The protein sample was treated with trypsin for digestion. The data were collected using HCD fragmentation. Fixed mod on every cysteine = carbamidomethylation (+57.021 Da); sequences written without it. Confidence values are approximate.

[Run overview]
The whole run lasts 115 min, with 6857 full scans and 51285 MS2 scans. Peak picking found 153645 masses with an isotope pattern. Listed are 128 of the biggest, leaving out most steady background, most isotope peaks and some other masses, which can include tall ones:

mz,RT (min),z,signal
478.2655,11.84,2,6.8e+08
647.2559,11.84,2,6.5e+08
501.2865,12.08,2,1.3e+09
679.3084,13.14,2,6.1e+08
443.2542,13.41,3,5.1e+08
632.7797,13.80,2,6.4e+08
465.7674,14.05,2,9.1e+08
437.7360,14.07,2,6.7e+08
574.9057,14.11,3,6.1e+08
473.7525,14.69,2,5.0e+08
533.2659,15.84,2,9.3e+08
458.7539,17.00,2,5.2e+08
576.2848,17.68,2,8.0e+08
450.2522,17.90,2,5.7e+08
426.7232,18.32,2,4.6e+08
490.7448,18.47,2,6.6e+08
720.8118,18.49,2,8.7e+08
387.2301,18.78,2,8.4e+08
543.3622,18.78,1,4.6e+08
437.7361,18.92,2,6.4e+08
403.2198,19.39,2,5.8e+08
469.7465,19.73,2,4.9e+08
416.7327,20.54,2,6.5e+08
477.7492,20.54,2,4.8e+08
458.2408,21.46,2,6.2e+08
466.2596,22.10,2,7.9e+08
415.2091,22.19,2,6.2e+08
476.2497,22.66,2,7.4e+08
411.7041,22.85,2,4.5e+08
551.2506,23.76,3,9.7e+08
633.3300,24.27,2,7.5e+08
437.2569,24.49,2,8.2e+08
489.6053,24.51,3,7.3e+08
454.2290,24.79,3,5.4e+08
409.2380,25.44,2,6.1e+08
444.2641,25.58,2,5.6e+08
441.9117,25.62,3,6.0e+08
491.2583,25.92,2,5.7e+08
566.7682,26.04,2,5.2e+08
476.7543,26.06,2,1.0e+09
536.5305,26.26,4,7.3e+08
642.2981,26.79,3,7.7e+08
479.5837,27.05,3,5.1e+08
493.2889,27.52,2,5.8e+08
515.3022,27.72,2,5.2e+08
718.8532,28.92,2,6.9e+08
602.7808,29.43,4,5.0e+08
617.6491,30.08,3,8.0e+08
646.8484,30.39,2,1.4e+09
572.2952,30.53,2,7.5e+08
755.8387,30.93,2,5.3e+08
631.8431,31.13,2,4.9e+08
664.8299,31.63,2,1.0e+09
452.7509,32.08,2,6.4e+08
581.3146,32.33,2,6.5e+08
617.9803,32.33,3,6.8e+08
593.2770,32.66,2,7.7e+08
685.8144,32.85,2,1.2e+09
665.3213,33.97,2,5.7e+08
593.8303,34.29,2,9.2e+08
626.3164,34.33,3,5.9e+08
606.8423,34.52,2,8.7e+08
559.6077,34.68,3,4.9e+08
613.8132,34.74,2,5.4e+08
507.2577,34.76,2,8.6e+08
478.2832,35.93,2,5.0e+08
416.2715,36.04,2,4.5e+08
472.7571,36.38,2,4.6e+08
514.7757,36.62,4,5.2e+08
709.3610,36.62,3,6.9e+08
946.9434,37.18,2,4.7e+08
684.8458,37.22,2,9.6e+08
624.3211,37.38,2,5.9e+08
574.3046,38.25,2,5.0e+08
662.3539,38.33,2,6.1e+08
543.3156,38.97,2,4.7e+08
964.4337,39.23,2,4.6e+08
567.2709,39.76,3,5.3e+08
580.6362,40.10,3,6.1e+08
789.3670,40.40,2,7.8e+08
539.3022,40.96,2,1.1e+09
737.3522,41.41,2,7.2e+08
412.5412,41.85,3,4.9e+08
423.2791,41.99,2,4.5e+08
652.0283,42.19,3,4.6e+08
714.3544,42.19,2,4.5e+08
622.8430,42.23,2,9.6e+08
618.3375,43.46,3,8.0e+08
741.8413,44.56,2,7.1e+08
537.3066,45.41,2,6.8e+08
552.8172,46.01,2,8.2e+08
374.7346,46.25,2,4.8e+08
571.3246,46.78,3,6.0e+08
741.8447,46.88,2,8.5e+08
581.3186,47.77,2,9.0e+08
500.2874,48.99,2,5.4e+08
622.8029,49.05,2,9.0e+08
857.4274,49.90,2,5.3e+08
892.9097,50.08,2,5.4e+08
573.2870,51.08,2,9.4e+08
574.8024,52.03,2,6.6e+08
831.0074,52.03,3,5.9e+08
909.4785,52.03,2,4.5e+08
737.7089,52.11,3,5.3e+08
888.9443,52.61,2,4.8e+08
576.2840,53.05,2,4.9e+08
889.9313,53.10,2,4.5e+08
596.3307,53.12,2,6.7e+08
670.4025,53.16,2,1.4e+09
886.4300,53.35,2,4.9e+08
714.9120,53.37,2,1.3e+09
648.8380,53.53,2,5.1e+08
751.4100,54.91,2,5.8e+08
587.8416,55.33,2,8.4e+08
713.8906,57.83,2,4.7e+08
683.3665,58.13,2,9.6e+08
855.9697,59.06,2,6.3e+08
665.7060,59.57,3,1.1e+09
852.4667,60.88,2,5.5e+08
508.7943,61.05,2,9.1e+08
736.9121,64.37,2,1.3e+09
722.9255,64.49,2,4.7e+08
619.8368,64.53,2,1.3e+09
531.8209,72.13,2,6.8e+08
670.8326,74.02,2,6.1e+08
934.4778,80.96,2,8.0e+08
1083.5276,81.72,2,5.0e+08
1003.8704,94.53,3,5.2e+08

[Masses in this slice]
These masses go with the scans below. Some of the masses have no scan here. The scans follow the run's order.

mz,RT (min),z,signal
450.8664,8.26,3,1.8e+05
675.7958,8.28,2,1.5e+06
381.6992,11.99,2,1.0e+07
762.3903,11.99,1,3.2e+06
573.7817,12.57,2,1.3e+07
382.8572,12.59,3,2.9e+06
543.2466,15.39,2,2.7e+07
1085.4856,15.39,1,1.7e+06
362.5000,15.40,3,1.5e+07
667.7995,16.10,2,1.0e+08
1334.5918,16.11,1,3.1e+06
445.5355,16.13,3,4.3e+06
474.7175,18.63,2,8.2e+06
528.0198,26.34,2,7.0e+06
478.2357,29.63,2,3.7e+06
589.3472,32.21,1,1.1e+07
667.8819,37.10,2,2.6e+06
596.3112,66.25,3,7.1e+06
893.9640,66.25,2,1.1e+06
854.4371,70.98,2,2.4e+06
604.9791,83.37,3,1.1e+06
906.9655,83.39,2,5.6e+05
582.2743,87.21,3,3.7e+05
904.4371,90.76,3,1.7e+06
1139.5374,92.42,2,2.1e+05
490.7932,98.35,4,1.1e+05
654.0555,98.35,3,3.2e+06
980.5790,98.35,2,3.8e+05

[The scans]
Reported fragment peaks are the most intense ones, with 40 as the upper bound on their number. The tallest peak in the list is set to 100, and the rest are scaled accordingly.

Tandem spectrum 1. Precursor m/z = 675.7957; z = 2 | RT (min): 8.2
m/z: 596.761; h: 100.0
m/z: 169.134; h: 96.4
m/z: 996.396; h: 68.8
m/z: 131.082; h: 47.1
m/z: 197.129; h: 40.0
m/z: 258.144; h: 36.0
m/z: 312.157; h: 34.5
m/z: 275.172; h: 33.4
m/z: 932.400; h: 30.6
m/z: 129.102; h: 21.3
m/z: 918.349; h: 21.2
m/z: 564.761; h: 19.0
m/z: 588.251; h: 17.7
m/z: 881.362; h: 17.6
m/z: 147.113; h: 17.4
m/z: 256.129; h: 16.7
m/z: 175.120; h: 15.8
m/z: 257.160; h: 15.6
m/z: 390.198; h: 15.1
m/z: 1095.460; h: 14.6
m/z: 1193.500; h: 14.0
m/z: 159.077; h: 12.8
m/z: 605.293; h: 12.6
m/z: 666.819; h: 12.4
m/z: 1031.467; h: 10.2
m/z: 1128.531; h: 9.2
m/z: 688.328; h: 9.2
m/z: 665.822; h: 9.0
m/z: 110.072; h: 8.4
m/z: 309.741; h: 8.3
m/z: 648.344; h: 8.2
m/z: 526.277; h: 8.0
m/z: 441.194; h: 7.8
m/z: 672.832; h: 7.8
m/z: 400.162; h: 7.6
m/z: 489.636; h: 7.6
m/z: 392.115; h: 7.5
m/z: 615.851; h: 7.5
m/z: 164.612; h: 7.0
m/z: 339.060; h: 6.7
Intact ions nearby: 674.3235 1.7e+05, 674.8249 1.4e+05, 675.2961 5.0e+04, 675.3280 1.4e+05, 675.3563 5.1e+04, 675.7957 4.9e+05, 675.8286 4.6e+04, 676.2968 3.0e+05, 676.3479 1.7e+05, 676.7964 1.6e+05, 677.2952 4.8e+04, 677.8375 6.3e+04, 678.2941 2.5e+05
Peptide call: SAPVDEM[Oxidation]SQDQK [0.99]
Labelled peaks: 147.113: y1, 275.172: y2, 390.198: y3, 605.293: y5, 881.362: y7, 441.194: y7^2+, 996.396: y8, 1095.460: y9, 596.761: y10^2+, 159.077: b2, 256.129: b3, 129.102: y1-H2O, 257.160: y2-H2O, 258.144: y2-NH3, 688.328: y6-CH4SO, 932.400: y8-CH4SO, 1031.467: y9-CH4SO, 564.761: y10-CH4SO^2+, 588.251: y10-NH3^2+, 131.082: a2, 169.134: int. PV-CO, 197.129: int. PV, 312.157: int. PVD, 392.115: int. DEM[Oxidation]

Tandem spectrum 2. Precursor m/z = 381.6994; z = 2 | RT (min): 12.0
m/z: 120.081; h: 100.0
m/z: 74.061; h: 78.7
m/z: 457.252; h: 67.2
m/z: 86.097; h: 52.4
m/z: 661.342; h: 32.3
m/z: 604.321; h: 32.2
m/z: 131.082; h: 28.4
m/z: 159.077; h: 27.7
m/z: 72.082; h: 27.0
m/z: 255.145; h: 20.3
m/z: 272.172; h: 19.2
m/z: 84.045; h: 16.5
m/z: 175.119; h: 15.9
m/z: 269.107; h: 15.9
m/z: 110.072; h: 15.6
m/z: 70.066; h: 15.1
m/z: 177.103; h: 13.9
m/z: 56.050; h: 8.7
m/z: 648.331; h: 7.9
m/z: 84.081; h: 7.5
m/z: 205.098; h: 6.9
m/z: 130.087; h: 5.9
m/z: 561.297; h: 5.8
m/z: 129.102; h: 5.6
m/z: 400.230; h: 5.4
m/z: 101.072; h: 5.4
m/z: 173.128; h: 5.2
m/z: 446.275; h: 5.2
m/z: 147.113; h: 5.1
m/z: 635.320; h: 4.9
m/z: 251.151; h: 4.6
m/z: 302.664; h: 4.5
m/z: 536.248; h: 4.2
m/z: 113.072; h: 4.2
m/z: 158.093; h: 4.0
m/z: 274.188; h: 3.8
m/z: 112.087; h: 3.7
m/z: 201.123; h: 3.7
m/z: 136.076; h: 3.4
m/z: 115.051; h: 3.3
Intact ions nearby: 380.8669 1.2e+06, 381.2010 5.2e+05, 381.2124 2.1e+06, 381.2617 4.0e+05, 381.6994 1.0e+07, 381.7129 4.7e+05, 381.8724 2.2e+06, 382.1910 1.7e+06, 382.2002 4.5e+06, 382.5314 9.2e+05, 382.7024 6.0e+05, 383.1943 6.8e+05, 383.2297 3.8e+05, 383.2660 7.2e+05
Peptide call: TGFGQPR [0.99]
Labelled peaks: 175.119: y1, 272.172: y2, 400.230: y3, 457.252: y4, 604.321: y5, 302.664: y5^2+, 661.342: y6, 159.077: b2, 158.093: y1-NH3, 255.145: y2-NH3, 74.061: a1, 131.082: a2, 177.103: int. GF-CO, 205.098: int. GF, 70.066: P immonium, 84.045: Q-NH3 immonium, 101.072: Q immonium, 112.087: R-NH3 immonium, 120.081: F immonium

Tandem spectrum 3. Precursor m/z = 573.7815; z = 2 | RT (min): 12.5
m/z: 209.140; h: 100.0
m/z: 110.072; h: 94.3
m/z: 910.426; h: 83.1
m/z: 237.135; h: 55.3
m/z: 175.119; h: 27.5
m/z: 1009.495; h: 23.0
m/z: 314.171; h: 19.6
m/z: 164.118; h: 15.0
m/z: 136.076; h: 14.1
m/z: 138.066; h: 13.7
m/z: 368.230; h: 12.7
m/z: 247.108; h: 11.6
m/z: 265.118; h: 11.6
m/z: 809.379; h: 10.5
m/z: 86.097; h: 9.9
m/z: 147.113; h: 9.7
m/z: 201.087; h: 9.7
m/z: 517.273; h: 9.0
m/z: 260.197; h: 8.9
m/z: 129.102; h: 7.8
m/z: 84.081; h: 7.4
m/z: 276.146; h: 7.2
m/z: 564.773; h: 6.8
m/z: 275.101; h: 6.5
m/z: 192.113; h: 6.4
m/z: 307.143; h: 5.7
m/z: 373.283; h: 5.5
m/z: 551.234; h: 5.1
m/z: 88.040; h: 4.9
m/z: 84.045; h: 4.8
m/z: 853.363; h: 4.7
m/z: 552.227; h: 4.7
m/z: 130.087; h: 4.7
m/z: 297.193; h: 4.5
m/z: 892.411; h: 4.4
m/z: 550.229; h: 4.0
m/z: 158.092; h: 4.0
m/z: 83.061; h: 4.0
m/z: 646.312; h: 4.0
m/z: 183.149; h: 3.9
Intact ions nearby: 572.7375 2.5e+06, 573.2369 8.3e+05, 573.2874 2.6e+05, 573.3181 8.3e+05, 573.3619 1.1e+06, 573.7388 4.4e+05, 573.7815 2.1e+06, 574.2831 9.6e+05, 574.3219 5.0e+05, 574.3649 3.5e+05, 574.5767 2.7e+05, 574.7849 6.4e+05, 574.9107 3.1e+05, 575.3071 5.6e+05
Peptide call: HVTYENVER [0.99]
Labelled peaks: 175.119: y1, 517.273: y4, 646.312: y5, 809.379: y6, 910.426: y7, 1009.495: y8, 237.135: b2, 158.092: y1-NH3, 892.411: y7-H2O, 209.140: a2, 564.773: precursor-H2O^2+, 247.108: int. TY-H2O, 265.118: int. TY, 84.045: E-H2O immonium, 110.072: H immonium, 136.076: Y immonium

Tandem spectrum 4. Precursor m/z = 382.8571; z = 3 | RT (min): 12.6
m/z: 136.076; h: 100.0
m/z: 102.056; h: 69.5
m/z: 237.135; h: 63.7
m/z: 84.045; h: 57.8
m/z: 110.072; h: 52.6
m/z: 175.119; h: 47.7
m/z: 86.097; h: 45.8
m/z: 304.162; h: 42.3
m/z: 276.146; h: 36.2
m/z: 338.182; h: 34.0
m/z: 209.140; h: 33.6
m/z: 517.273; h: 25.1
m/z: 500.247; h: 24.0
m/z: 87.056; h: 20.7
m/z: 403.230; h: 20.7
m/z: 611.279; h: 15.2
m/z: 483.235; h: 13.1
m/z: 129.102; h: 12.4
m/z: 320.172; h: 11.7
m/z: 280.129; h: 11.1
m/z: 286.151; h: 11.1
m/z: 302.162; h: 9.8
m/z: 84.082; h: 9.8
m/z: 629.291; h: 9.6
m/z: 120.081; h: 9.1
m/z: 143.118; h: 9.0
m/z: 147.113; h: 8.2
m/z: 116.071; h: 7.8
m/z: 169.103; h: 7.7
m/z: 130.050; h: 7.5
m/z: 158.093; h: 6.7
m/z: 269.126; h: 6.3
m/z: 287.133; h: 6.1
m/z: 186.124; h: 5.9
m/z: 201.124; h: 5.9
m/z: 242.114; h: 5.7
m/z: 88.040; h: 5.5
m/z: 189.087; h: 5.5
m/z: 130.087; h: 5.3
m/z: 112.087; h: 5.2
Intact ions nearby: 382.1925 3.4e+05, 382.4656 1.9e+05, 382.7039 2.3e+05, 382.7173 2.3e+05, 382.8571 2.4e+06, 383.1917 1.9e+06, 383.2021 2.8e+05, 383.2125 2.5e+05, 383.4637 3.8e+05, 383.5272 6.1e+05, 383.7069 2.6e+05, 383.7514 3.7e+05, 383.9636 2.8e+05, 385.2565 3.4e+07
The same neutral mass as scan 3, at another charge and at about the same time. Recurring here: scan 3's b2, y1 and y4.
Peptide call: HVTYENVER [0.99]
Labelled peaks: 175.119: y1, 304.162: y2, 403.230: y3, 517.273: y4, 237.135: b2, 338.182: b3, 158.093: y1-NH3, 286.151: y2-H2O, 287.133: y2-NH3, 500.247: y4-NH3, 629.291: y5-NH3, 320.172: b3-H2O, 483.235: b4-H2O, 209.140: a2, 201.124: int. VT, 84.045: E-H2O immonium, 87.056: N immonium, 102.056: E immonium, 110.072: H immonium, 112.087: R-NH3 immonium, 136.076: Y immonium

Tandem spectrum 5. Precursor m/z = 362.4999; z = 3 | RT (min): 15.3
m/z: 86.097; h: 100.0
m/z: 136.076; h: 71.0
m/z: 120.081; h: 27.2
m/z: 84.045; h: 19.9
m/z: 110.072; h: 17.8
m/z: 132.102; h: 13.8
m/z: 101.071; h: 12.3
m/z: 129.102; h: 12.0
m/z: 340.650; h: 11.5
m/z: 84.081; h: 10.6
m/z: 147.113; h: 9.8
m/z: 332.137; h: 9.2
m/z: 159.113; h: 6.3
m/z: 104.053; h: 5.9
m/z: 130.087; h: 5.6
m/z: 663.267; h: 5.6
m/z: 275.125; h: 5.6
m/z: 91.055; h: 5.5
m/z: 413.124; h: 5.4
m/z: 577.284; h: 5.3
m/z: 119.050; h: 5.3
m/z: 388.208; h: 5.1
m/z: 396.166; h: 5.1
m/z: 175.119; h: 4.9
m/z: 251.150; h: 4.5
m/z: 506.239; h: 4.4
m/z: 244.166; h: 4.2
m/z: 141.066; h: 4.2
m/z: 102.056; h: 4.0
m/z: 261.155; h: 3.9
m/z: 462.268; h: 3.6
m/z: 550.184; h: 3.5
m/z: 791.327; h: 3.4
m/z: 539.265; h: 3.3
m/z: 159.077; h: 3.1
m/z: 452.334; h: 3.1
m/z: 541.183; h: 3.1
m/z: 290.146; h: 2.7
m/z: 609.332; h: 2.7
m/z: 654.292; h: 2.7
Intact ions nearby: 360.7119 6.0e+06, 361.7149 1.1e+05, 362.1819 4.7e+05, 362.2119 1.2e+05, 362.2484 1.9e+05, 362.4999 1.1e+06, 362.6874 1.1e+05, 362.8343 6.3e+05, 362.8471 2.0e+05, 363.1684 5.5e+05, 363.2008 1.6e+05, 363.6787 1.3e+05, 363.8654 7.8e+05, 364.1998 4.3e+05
Peptide call: IHHCDQYL [0.99]
Labelled peaks: 132.102: y1, 251.150: b2, 388.208: b3, 663.267: b5, 332.137: b5^2+, 791.327: b6, 396.166: b6^2+, 275.125: int. HH, 413.124: int. HCD, 541.183: int. HCDQ, 550.184: int. HHCD, 84.045: Q-NH3 immonium, 86.097: L/I immonium, 101.071: Q immonium, 110.072: H immonium, 136.076: Y immonium

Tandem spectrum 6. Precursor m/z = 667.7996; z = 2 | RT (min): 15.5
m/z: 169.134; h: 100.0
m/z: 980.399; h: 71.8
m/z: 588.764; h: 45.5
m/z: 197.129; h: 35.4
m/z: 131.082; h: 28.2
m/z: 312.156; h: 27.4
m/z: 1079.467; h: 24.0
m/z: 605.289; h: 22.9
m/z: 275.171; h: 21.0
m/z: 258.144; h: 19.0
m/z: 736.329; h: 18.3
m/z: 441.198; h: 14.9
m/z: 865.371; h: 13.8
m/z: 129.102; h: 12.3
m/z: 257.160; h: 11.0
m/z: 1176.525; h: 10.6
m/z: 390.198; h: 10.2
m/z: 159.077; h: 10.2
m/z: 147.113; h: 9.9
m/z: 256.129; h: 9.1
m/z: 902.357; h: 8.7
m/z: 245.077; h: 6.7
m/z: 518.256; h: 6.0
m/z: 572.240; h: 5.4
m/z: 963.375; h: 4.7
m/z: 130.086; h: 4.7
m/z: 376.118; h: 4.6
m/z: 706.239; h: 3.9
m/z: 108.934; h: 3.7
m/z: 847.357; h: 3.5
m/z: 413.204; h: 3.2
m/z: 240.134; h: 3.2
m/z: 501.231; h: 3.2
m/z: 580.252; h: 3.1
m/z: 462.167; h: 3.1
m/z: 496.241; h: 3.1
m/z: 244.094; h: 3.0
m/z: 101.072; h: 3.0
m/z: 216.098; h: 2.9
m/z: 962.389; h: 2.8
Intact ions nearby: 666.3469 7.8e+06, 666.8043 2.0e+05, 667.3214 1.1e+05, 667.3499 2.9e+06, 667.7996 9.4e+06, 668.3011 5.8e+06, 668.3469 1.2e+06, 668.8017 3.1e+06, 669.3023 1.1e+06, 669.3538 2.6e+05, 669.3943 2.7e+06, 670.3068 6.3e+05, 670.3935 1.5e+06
Compared with scan 1, the neutral mass is about 15.99 Da lighter. Shared peaks include that scan's b2, b3, y1, y2, y3 and y5. Moved by the same mass, divided by the ion's charge: scan 1's y7 to 865.371, y8 to 980.399, y9 to 1079.467, y10^2+ to 588.764.
Peptide call: SAPVDEMSQDQK [0.99]
Labelled peaks: 147.113: y1, 275.171: y2, 390.198: y3, 518.256: y4, 605.289: y5, 736.329: y6, 865.371: y7, 980.399: y8, 1079.467: y9, 1176.525: y10, 588.764: y10^2+, 159.077: b2, 256.129: b3, 129.102: y1-H2O, 130.086: y1-NH3, 257.160: y2-H2O, 258.144: y2-NH3, 501.231: y4-NH3, 847.357: y7-H2O, 962.389: y8-H2O, 963.375: y8-NH3, 580.252: y10-NH3^2+, 131.082: a2, 169.134: int. PV-CO, 197.129: int. PV, 216.098: int. SQ, 244.094: int. QD, 245.077: int. DE, 312.156: int. PVD, 376.118: int. DEM, 441.198: int. PVDE, 462.167: int. MSQD, 572.240: int. PVDEM, 101.072: Q immonium

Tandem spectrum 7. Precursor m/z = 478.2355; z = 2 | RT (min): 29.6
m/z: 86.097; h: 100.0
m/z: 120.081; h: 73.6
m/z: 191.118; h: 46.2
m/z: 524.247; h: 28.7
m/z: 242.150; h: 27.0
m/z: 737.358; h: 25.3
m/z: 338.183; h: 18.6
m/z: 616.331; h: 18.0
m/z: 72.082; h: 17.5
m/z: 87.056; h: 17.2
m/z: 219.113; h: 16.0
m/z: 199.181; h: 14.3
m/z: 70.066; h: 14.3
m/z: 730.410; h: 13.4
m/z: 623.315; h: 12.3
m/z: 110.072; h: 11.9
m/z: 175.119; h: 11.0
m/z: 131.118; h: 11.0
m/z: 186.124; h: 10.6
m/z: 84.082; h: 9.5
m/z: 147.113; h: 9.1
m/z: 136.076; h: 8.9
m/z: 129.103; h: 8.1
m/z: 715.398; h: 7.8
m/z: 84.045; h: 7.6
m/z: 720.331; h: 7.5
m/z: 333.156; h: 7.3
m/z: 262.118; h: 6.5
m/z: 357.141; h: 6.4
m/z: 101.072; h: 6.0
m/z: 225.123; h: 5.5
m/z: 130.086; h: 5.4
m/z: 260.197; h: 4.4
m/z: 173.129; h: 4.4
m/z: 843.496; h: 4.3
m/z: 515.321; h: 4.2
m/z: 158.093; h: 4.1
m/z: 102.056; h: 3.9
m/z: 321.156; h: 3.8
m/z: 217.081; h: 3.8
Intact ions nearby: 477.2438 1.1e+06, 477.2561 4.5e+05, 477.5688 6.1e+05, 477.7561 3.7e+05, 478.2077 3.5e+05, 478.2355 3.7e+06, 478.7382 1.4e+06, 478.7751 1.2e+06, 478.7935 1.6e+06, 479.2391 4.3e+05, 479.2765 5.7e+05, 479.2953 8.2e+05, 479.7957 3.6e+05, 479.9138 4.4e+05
Peptide call: AFNVGEYR [0.99]
Labelled peaks: 175.119: y1, 338.183: y2, 524.247: y4, 623.315: y5, 737.358: y6, 219.113: b2, 333.156: b3, 158.093: y1-NH3, 321.156: y2-NH3, 720.331: y6-NH3, 191.118: a2, 262.118: int. FN, 72.082: V immonium, 84.045: E-H2O immonium, 87.056: N immonium, 102.056: E immonium, 120.081: F immonium, 136.076: Y immonium

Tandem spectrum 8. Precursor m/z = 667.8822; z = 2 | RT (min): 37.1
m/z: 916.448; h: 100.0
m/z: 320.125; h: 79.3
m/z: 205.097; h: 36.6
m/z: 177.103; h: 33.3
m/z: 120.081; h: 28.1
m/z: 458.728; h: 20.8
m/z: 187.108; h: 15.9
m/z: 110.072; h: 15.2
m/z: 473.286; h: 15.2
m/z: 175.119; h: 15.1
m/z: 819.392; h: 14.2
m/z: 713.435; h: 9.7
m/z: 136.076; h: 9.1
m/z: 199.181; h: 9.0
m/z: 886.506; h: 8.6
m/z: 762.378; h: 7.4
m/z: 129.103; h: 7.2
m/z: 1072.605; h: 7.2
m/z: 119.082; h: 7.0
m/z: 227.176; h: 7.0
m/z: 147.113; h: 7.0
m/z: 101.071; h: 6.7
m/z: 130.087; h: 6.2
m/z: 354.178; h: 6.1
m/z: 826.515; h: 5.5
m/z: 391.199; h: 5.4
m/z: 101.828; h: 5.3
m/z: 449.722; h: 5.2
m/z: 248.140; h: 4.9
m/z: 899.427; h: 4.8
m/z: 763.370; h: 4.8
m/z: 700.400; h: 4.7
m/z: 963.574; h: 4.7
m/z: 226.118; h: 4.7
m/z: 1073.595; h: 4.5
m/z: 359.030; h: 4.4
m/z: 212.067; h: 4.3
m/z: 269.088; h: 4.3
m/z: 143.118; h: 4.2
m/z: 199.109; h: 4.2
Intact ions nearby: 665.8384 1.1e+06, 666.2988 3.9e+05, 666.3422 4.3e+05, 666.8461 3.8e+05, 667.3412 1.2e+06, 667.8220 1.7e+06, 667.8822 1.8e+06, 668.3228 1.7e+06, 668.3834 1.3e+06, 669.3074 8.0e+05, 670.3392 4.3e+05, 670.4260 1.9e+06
Peptide call: NGTVHLVIATPGR [0.80]
Labelled peaks: 175.119: y1, 713.435: y7, 826.515: y8, 963.574: y9, 473.286: y9-H2O^2+, 354.178: b4-H2O, 110.072: H immonium

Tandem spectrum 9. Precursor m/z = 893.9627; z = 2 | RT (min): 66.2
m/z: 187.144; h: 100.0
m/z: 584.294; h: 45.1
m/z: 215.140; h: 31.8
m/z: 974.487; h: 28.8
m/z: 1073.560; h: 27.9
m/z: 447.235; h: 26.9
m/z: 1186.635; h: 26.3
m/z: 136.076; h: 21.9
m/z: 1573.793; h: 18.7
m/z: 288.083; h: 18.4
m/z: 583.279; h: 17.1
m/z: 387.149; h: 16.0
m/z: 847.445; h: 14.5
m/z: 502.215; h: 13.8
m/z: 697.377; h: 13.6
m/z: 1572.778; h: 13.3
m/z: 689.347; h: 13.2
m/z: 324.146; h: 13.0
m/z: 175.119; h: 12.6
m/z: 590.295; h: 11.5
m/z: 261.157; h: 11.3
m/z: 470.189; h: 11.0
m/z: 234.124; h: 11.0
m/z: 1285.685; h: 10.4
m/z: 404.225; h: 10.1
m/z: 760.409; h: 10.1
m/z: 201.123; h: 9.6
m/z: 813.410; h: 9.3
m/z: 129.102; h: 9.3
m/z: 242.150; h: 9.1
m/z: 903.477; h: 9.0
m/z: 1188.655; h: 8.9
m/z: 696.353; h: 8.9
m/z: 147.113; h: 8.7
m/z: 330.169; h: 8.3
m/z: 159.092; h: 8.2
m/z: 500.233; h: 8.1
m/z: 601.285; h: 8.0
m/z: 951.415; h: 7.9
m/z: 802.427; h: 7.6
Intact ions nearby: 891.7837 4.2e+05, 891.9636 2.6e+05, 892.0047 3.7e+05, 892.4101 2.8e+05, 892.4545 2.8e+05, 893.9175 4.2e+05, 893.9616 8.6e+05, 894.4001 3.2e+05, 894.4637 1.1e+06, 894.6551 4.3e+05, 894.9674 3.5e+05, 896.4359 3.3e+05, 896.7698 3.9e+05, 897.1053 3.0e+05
Peptide call: TIDGDVLVNYIHWGGK [0.99]
Labelled peaks: 147.113: y1, 261.157: y3, 447.235: y4, 584.294: y5, 697.377: y6, 974.487: y8, 1073.560: y9, 1186.635: y10, 1572.778: y14, 215.140: b2, 330.169: b3, 502.215: b5, 601.285: b6, 129.102: y1-H2O, 583.279: b6-H2O, 696.353: b7-H2O, 187.144: a2, 288.083: int. DGD, 324.146: int. HW, 387.149: int. DGDV, 136.076: Y immonium, 159.092: W immonium, 1573.793: y14 M+1

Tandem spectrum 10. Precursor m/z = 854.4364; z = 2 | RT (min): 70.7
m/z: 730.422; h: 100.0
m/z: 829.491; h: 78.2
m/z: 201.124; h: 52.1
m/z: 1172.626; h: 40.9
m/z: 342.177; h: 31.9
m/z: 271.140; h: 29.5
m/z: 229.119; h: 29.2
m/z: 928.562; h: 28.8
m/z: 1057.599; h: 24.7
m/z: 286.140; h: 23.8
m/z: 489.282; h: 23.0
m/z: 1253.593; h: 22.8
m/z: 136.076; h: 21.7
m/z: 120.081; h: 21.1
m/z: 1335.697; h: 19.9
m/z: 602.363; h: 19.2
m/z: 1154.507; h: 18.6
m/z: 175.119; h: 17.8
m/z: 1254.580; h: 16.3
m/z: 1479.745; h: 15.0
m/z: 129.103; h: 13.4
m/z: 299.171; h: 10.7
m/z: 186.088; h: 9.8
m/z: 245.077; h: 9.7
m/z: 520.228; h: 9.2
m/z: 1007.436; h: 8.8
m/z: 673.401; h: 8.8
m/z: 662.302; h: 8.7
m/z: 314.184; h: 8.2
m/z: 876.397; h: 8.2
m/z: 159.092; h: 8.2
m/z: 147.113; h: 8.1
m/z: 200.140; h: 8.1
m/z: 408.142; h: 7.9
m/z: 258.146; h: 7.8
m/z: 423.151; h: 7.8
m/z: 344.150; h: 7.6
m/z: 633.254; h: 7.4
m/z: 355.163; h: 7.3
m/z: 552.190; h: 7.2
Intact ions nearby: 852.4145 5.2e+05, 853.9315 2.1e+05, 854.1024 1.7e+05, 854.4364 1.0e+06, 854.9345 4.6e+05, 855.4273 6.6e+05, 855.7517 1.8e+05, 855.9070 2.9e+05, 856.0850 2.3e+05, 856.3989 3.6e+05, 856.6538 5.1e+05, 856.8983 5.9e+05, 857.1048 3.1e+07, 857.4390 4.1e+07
Peptide call: DIGSYDEVVGAISNIR [0.99]
Labelled peaks: 175.119: y1, 489.282: y4, 602.363: y5, 673.401: y6, 730.422: y7, 829.491: y8, 928.562: y9, 1057.599: y10, 1172.626: y11, 1335.697: y12, 1479.745: y14, 229.119: b2, 286.140: b3, 355.163: b4-H2O, 633.254: b6-H2O, 201.124: a2, 258.146: a3, 245.077: int. DE, 408.142: int. YDE, 423.151: int. GSYD, 136.076: Y immonium

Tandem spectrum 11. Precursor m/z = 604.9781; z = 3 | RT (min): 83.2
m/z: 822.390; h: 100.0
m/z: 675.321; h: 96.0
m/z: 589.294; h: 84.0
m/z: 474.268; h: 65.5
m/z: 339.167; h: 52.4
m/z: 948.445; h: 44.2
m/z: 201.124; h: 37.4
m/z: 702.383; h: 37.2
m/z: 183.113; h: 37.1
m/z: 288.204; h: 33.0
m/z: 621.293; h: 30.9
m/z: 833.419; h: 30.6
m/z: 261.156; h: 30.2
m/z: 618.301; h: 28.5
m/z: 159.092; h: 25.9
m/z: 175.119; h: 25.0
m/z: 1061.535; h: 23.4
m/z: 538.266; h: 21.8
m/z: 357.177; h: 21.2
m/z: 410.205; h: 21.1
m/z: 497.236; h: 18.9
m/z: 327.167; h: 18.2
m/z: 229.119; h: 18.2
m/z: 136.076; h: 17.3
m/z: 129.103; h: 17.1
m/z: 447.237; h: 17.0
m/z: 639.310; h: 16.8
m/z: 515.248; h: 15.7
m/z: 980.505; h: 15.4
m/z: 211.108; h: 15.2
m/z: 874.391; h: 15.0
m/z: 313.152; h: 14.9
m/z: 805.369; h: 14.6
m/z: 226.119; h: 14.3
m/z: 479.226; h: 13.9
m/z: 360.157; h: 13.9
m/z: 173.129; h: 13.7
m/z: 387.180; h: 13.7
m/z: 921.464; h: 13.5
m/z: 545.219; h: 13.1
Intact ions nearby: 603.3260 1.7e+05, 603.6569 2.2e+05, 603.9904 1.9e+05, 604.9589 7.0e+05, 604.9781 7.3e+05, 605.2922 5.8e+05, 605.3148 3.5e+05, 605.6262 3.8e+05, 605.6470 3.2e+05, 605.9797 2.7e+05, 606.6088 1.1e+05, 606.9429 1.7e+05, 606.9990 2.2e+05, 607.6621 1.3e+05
Peptide call: PNTPQTLLDMIDGELR [0.99]
Labelled peaks: 175.119: y1, 288.204: y2, 474.268: y4, 589.294: y5, 702.383: y6, 833.419: y7, 948.445: y8, 1061.535: y9, 313.152: b3, 410.205: b4, 538.266: b5, 639.310: b6, 980.505: b9, 621.293: b6-H2O, 201.124: int. LD-CO, 226.119: int. PQ, 229.119: int. LD, 327.167: int. TPQ, 360.157: int. LDM

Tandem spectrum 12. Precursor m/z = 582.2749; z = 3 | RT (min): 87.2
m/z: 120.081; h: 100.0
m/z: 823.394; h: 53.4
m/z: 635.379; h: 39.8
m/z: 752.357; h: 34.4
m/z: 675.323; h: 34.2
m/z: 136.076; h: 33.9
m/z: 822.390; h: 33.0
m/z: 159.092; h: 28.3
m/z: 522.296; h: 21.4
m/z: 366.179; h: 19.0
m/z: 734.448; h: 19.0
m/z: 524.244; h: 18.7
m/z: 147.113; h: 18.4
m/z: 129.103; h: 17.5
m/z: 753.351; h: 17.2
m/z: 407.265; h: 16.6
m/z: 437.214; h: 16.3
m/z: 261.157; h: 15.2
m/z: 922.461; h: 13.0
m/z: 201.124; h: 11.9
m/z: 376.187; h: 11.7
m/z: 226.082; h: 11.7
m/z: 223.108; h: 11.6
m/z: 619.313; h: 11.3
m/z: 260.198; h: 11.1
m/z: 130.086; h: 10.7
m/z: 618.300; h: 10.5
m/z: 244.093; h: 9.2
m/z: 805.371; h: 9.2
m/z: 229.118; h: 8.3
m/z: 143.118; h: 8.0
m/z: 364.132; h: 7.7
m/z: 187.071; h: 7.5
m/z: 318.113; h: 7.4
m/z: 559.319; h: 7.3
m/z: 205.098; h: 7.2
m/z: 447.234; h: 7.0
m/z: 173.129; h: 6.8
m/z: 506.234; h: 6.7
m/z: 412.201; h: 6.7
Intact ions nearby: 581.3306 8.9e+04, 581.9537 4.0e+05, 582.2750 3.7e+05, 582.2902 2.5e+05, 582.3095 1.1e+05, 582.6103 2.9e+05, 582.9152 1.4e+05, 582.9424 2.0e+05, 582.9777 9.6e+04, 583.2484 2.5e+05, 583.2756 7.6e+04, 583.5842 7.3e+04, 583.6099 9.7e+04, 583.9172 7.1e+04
Peptide call: YSMADAENEVIDFLK [0.90]
Labelled peaks: 147.113: y1, 260.198: y2, 407.265: y3, 522.296: y4, 635.379: y5, 734.448: y6, 129.103: y1-H2O, 130.086: y1-NH3, 364.132: b3-H2O, 223.108: a2, 318.113: int. MAD, 376.187: int. IDF, 120.081: F immonium, 136.076: Y immonium
Apparently also in the isolation window: DLHASLDAVFGGNWNK (3+, m/z 581.95): 229.118: b2, 261.157: y2, 366.179: b3, 437.214: b4, 447.234: y3, 618.300: y5, 675.323: y6, 752.357: b7, 822.390: y7, 823.394: b8, 922.461: b9

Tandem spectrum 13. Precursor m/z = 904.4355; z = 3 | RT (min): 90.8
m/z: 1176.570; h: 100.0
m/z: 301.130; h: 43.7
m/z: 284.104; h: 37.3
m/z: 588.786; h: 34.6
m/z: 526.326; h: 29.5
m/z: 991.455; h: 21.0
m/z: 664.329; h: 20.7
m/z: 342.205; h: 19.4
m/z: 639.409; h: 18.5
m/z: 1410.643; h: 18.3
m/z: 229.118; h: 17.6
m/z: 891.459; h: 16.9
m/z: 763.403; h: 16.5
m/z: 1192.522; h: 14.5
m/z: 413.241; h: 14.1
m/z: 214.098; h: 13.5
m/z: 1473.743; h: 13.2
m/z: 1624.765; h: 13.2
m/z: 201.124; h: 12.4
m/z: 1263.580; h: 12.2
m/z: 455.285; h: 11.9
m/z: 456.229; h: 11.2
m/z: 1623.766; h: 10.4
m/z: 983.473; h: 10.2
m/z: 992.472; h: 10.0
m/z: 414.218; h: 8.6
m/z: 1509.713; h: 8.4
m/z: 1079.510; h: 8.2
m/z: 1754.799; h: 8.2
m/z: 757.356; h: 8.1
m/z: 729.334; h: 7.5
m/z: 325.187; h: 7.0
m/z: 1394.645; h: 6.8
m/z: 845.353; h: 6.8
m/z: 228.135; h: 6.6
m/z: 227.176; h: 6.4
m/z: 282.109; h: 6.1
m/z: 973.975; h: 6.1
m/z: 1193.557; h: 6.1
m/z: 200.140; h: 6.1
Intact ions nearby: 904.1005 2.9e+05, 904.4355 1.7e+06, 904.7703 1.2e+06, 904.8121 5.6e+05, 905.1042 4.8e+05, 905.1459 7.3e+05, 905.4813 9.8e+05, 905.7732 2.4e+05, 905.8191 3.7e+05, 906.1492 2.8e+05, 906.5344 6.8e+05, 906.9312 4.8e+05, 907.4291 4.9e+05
Peptide call: WNIFANPLMNVFASNPHNSFFDK picked at isotope +1 [0.85]
Labelled peaks: 757.356: y6, 991.455: y8, 1192.522: y10, 1263.580: y11, 1410.643: y12, 1509.713: y13, 1623.766: y14, 1754.799: y15, 301.130: b2, 414.218: b3, 973.975: y17-H2O^2+, 284.104: b2-NH3, 729.334: b6-NH3, 325.187: int. NPL, 456.229: int. NPLM, 1624.765: y14 M+1

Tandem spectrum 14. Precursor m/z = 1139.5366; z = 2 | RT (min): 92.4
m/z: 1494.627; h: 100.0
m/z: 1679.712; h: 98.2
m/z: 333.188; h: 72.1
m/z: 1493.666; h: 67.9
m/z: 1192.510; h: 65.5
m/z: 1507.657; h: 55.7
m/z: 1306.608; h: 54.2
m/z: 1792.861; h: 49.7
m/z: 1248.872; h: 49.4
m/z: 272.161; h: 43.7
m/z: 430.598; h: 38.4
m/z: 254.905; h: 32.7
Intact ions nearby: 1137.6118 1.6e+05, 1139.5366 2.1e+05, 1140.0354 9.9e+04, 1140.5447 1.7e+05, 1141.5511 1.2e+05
Peptide call: SAIVDIWGMLMANAGGNEDGTR [0.60]
Labelled peaks: 333.188: y3, 1192.510: y12, 1493.666: y15, 1679.712: y16, 272.161: b3

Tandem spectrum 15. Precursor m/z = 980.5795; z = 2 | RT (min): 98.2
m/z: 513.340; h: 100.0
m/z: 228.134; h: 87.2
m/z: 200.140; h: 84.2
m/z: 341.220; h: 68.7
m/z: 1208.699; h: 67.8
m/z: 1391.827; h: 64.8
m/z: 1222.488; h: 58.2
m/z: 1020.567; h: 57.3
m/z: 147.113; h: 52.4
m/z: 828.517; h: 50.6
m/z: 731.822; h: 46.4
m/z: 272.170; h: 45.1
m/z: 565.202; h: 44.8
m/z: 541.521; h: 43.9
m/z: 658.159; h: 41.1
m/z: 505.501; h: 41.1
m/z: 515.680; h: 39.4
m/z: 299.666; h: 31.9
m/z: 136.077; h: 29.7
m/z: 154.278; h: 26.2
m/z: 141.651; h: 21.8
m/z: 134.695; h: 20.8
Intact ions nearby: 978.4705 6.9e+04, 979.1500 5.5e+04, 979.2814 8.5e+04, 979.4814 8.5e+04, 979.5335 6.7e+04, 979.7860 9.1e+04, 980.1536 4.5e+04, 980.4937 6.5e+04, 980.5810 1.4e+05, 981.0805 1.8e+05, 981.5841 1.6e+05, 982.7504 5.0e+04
Peptide call: NLIEVALHELLTTPVGIK [0.90]
Labelled peaks: 147.113: y1, 513.340: y5, 828.517: y8, 1391.827: y13, 228.134: b2, 341.220: b3, 200.140: a2

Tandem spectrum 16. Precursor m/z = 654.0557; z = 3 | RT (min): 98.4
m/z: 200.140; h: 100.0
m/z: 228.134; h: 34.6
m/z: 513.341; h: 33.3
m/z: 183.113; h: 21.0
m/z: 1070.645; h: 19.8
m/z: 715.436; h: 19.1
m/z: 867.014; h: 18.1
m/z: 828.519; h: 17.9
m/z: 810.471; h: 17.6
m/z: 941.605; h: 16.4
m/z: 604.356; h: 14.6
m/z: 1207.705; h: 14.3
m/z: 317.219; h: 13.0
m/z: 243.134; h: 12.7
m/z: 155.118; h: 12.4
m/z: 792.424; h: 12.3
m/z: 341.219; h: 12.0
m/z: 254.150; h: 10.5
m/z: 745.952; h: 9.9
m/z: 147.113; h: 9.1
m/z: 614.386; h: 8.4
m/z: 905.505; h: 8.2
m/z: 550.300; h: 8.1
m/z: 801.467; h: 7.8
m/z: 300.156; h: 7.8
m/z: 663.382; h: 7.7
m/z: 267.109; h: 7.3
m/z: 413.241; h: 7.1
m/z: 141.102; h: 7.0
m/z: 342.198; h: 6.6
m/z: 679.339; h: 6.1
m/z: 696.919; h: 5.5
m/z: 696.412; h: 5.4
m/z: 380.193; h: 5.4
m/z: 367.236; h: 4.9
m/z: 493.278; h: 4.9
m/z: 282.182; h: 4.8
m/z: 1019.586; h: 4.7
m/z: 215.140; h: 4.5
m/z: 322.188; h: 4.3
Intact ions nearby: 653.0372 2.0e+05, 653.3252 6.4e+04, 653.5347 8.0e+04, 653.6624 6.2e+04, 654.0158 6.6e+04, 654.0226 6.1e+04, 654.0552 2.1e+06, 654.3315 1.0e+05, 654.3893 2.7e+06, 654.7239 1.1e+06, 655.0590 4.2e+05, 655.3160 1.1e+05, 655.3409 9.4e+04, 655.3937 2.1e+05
The same neutral mass as scan 15, at another charge and at about the same time. Shared peaks include that scan's b2, b3, y1, y5 and y8.
Peptide call: NLIEVALHELLTTPVGIK [0.99]
Labelled peaks: 147.113: y1, 317.219: y3, 513.341: y5, 614.386: y6, 715.436: y7, 828.519: y8, 941.605: y9, 1070.645: y10, 1207.705: y11, 604.356: y11^2+, 696.412: y13^2+, 745.952: y14^2+, 810.471: y15^2+, 867.014: y16^2+, 228.134: b2, 341.219: b3, 801.467: y15-H2O^2+, 200.140: a2, 215.140: int. LT, 243.134: int. IE, 254.150: int. PVG, 267.109: int. HE, 300.156: int. EVA, 322.188: int. ALH, 367.236: int. PVGI, 380.193: int. LHE, 413.241: int. IEVA, 493.278: int. LHEL, 696.919: y13^2+ M+1

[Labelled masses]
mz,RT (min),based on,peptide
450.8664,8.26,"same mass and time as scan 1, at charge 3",SAPVDEM[Oxidation]SQDQK
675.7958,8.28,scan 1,SAPVDEM[Oxidation]SQDQK
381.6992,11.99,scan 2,TGFGQPR
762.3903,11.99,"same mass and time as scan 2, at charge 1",TGFGQPR
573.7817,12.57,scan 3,HVTYENVER
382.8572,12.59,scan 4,HVTYENVER
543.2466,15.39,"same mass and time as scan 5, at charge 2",IHHCDQYL
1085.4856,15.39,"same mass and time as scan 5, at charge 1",IHHCDQYL
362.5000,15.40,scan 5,IHHCDQYL
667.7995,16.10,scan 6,SAPVDEMSQDQK
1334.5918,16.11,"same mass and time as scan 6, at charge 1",SAPVDEMSQDQK
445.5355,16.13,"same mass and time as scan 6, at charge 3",SAPVDEMSQDQK
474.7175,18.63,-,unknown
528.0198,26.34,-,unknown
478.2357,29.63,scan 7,AFNVGEYR
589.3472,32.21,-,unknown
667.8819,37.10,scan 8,NGTVHLVIATPGR (uncertain)
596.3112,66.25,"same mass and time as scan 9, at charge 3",TIDGDVLVNYIHWGGK
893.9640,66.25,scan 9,TIDGDVLVNYIHWGGK
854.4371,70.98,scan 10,DIGSYDEVVGAISNIR
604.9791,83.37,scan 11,PNTPQTLLDMIDGELR
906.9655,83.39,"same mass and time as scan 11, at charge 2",PNTPQTLLDMIDGELR
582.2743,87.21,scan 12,YSMADAENEVIDFLK
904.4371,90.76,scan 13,WNIFANPLMNVFASNPHNSFFDK picked at isotope +1
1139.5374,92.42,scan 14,SAIVDIWGMLMANAGGNEDGTR (uncertain)
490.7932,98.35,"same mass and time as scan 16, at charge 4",NLIEVALHELLTTPVGIK
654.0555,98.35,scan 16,NLIEVALHELLTTPVGIK
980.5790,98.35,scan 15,NLIEVALHELLTTPVGIK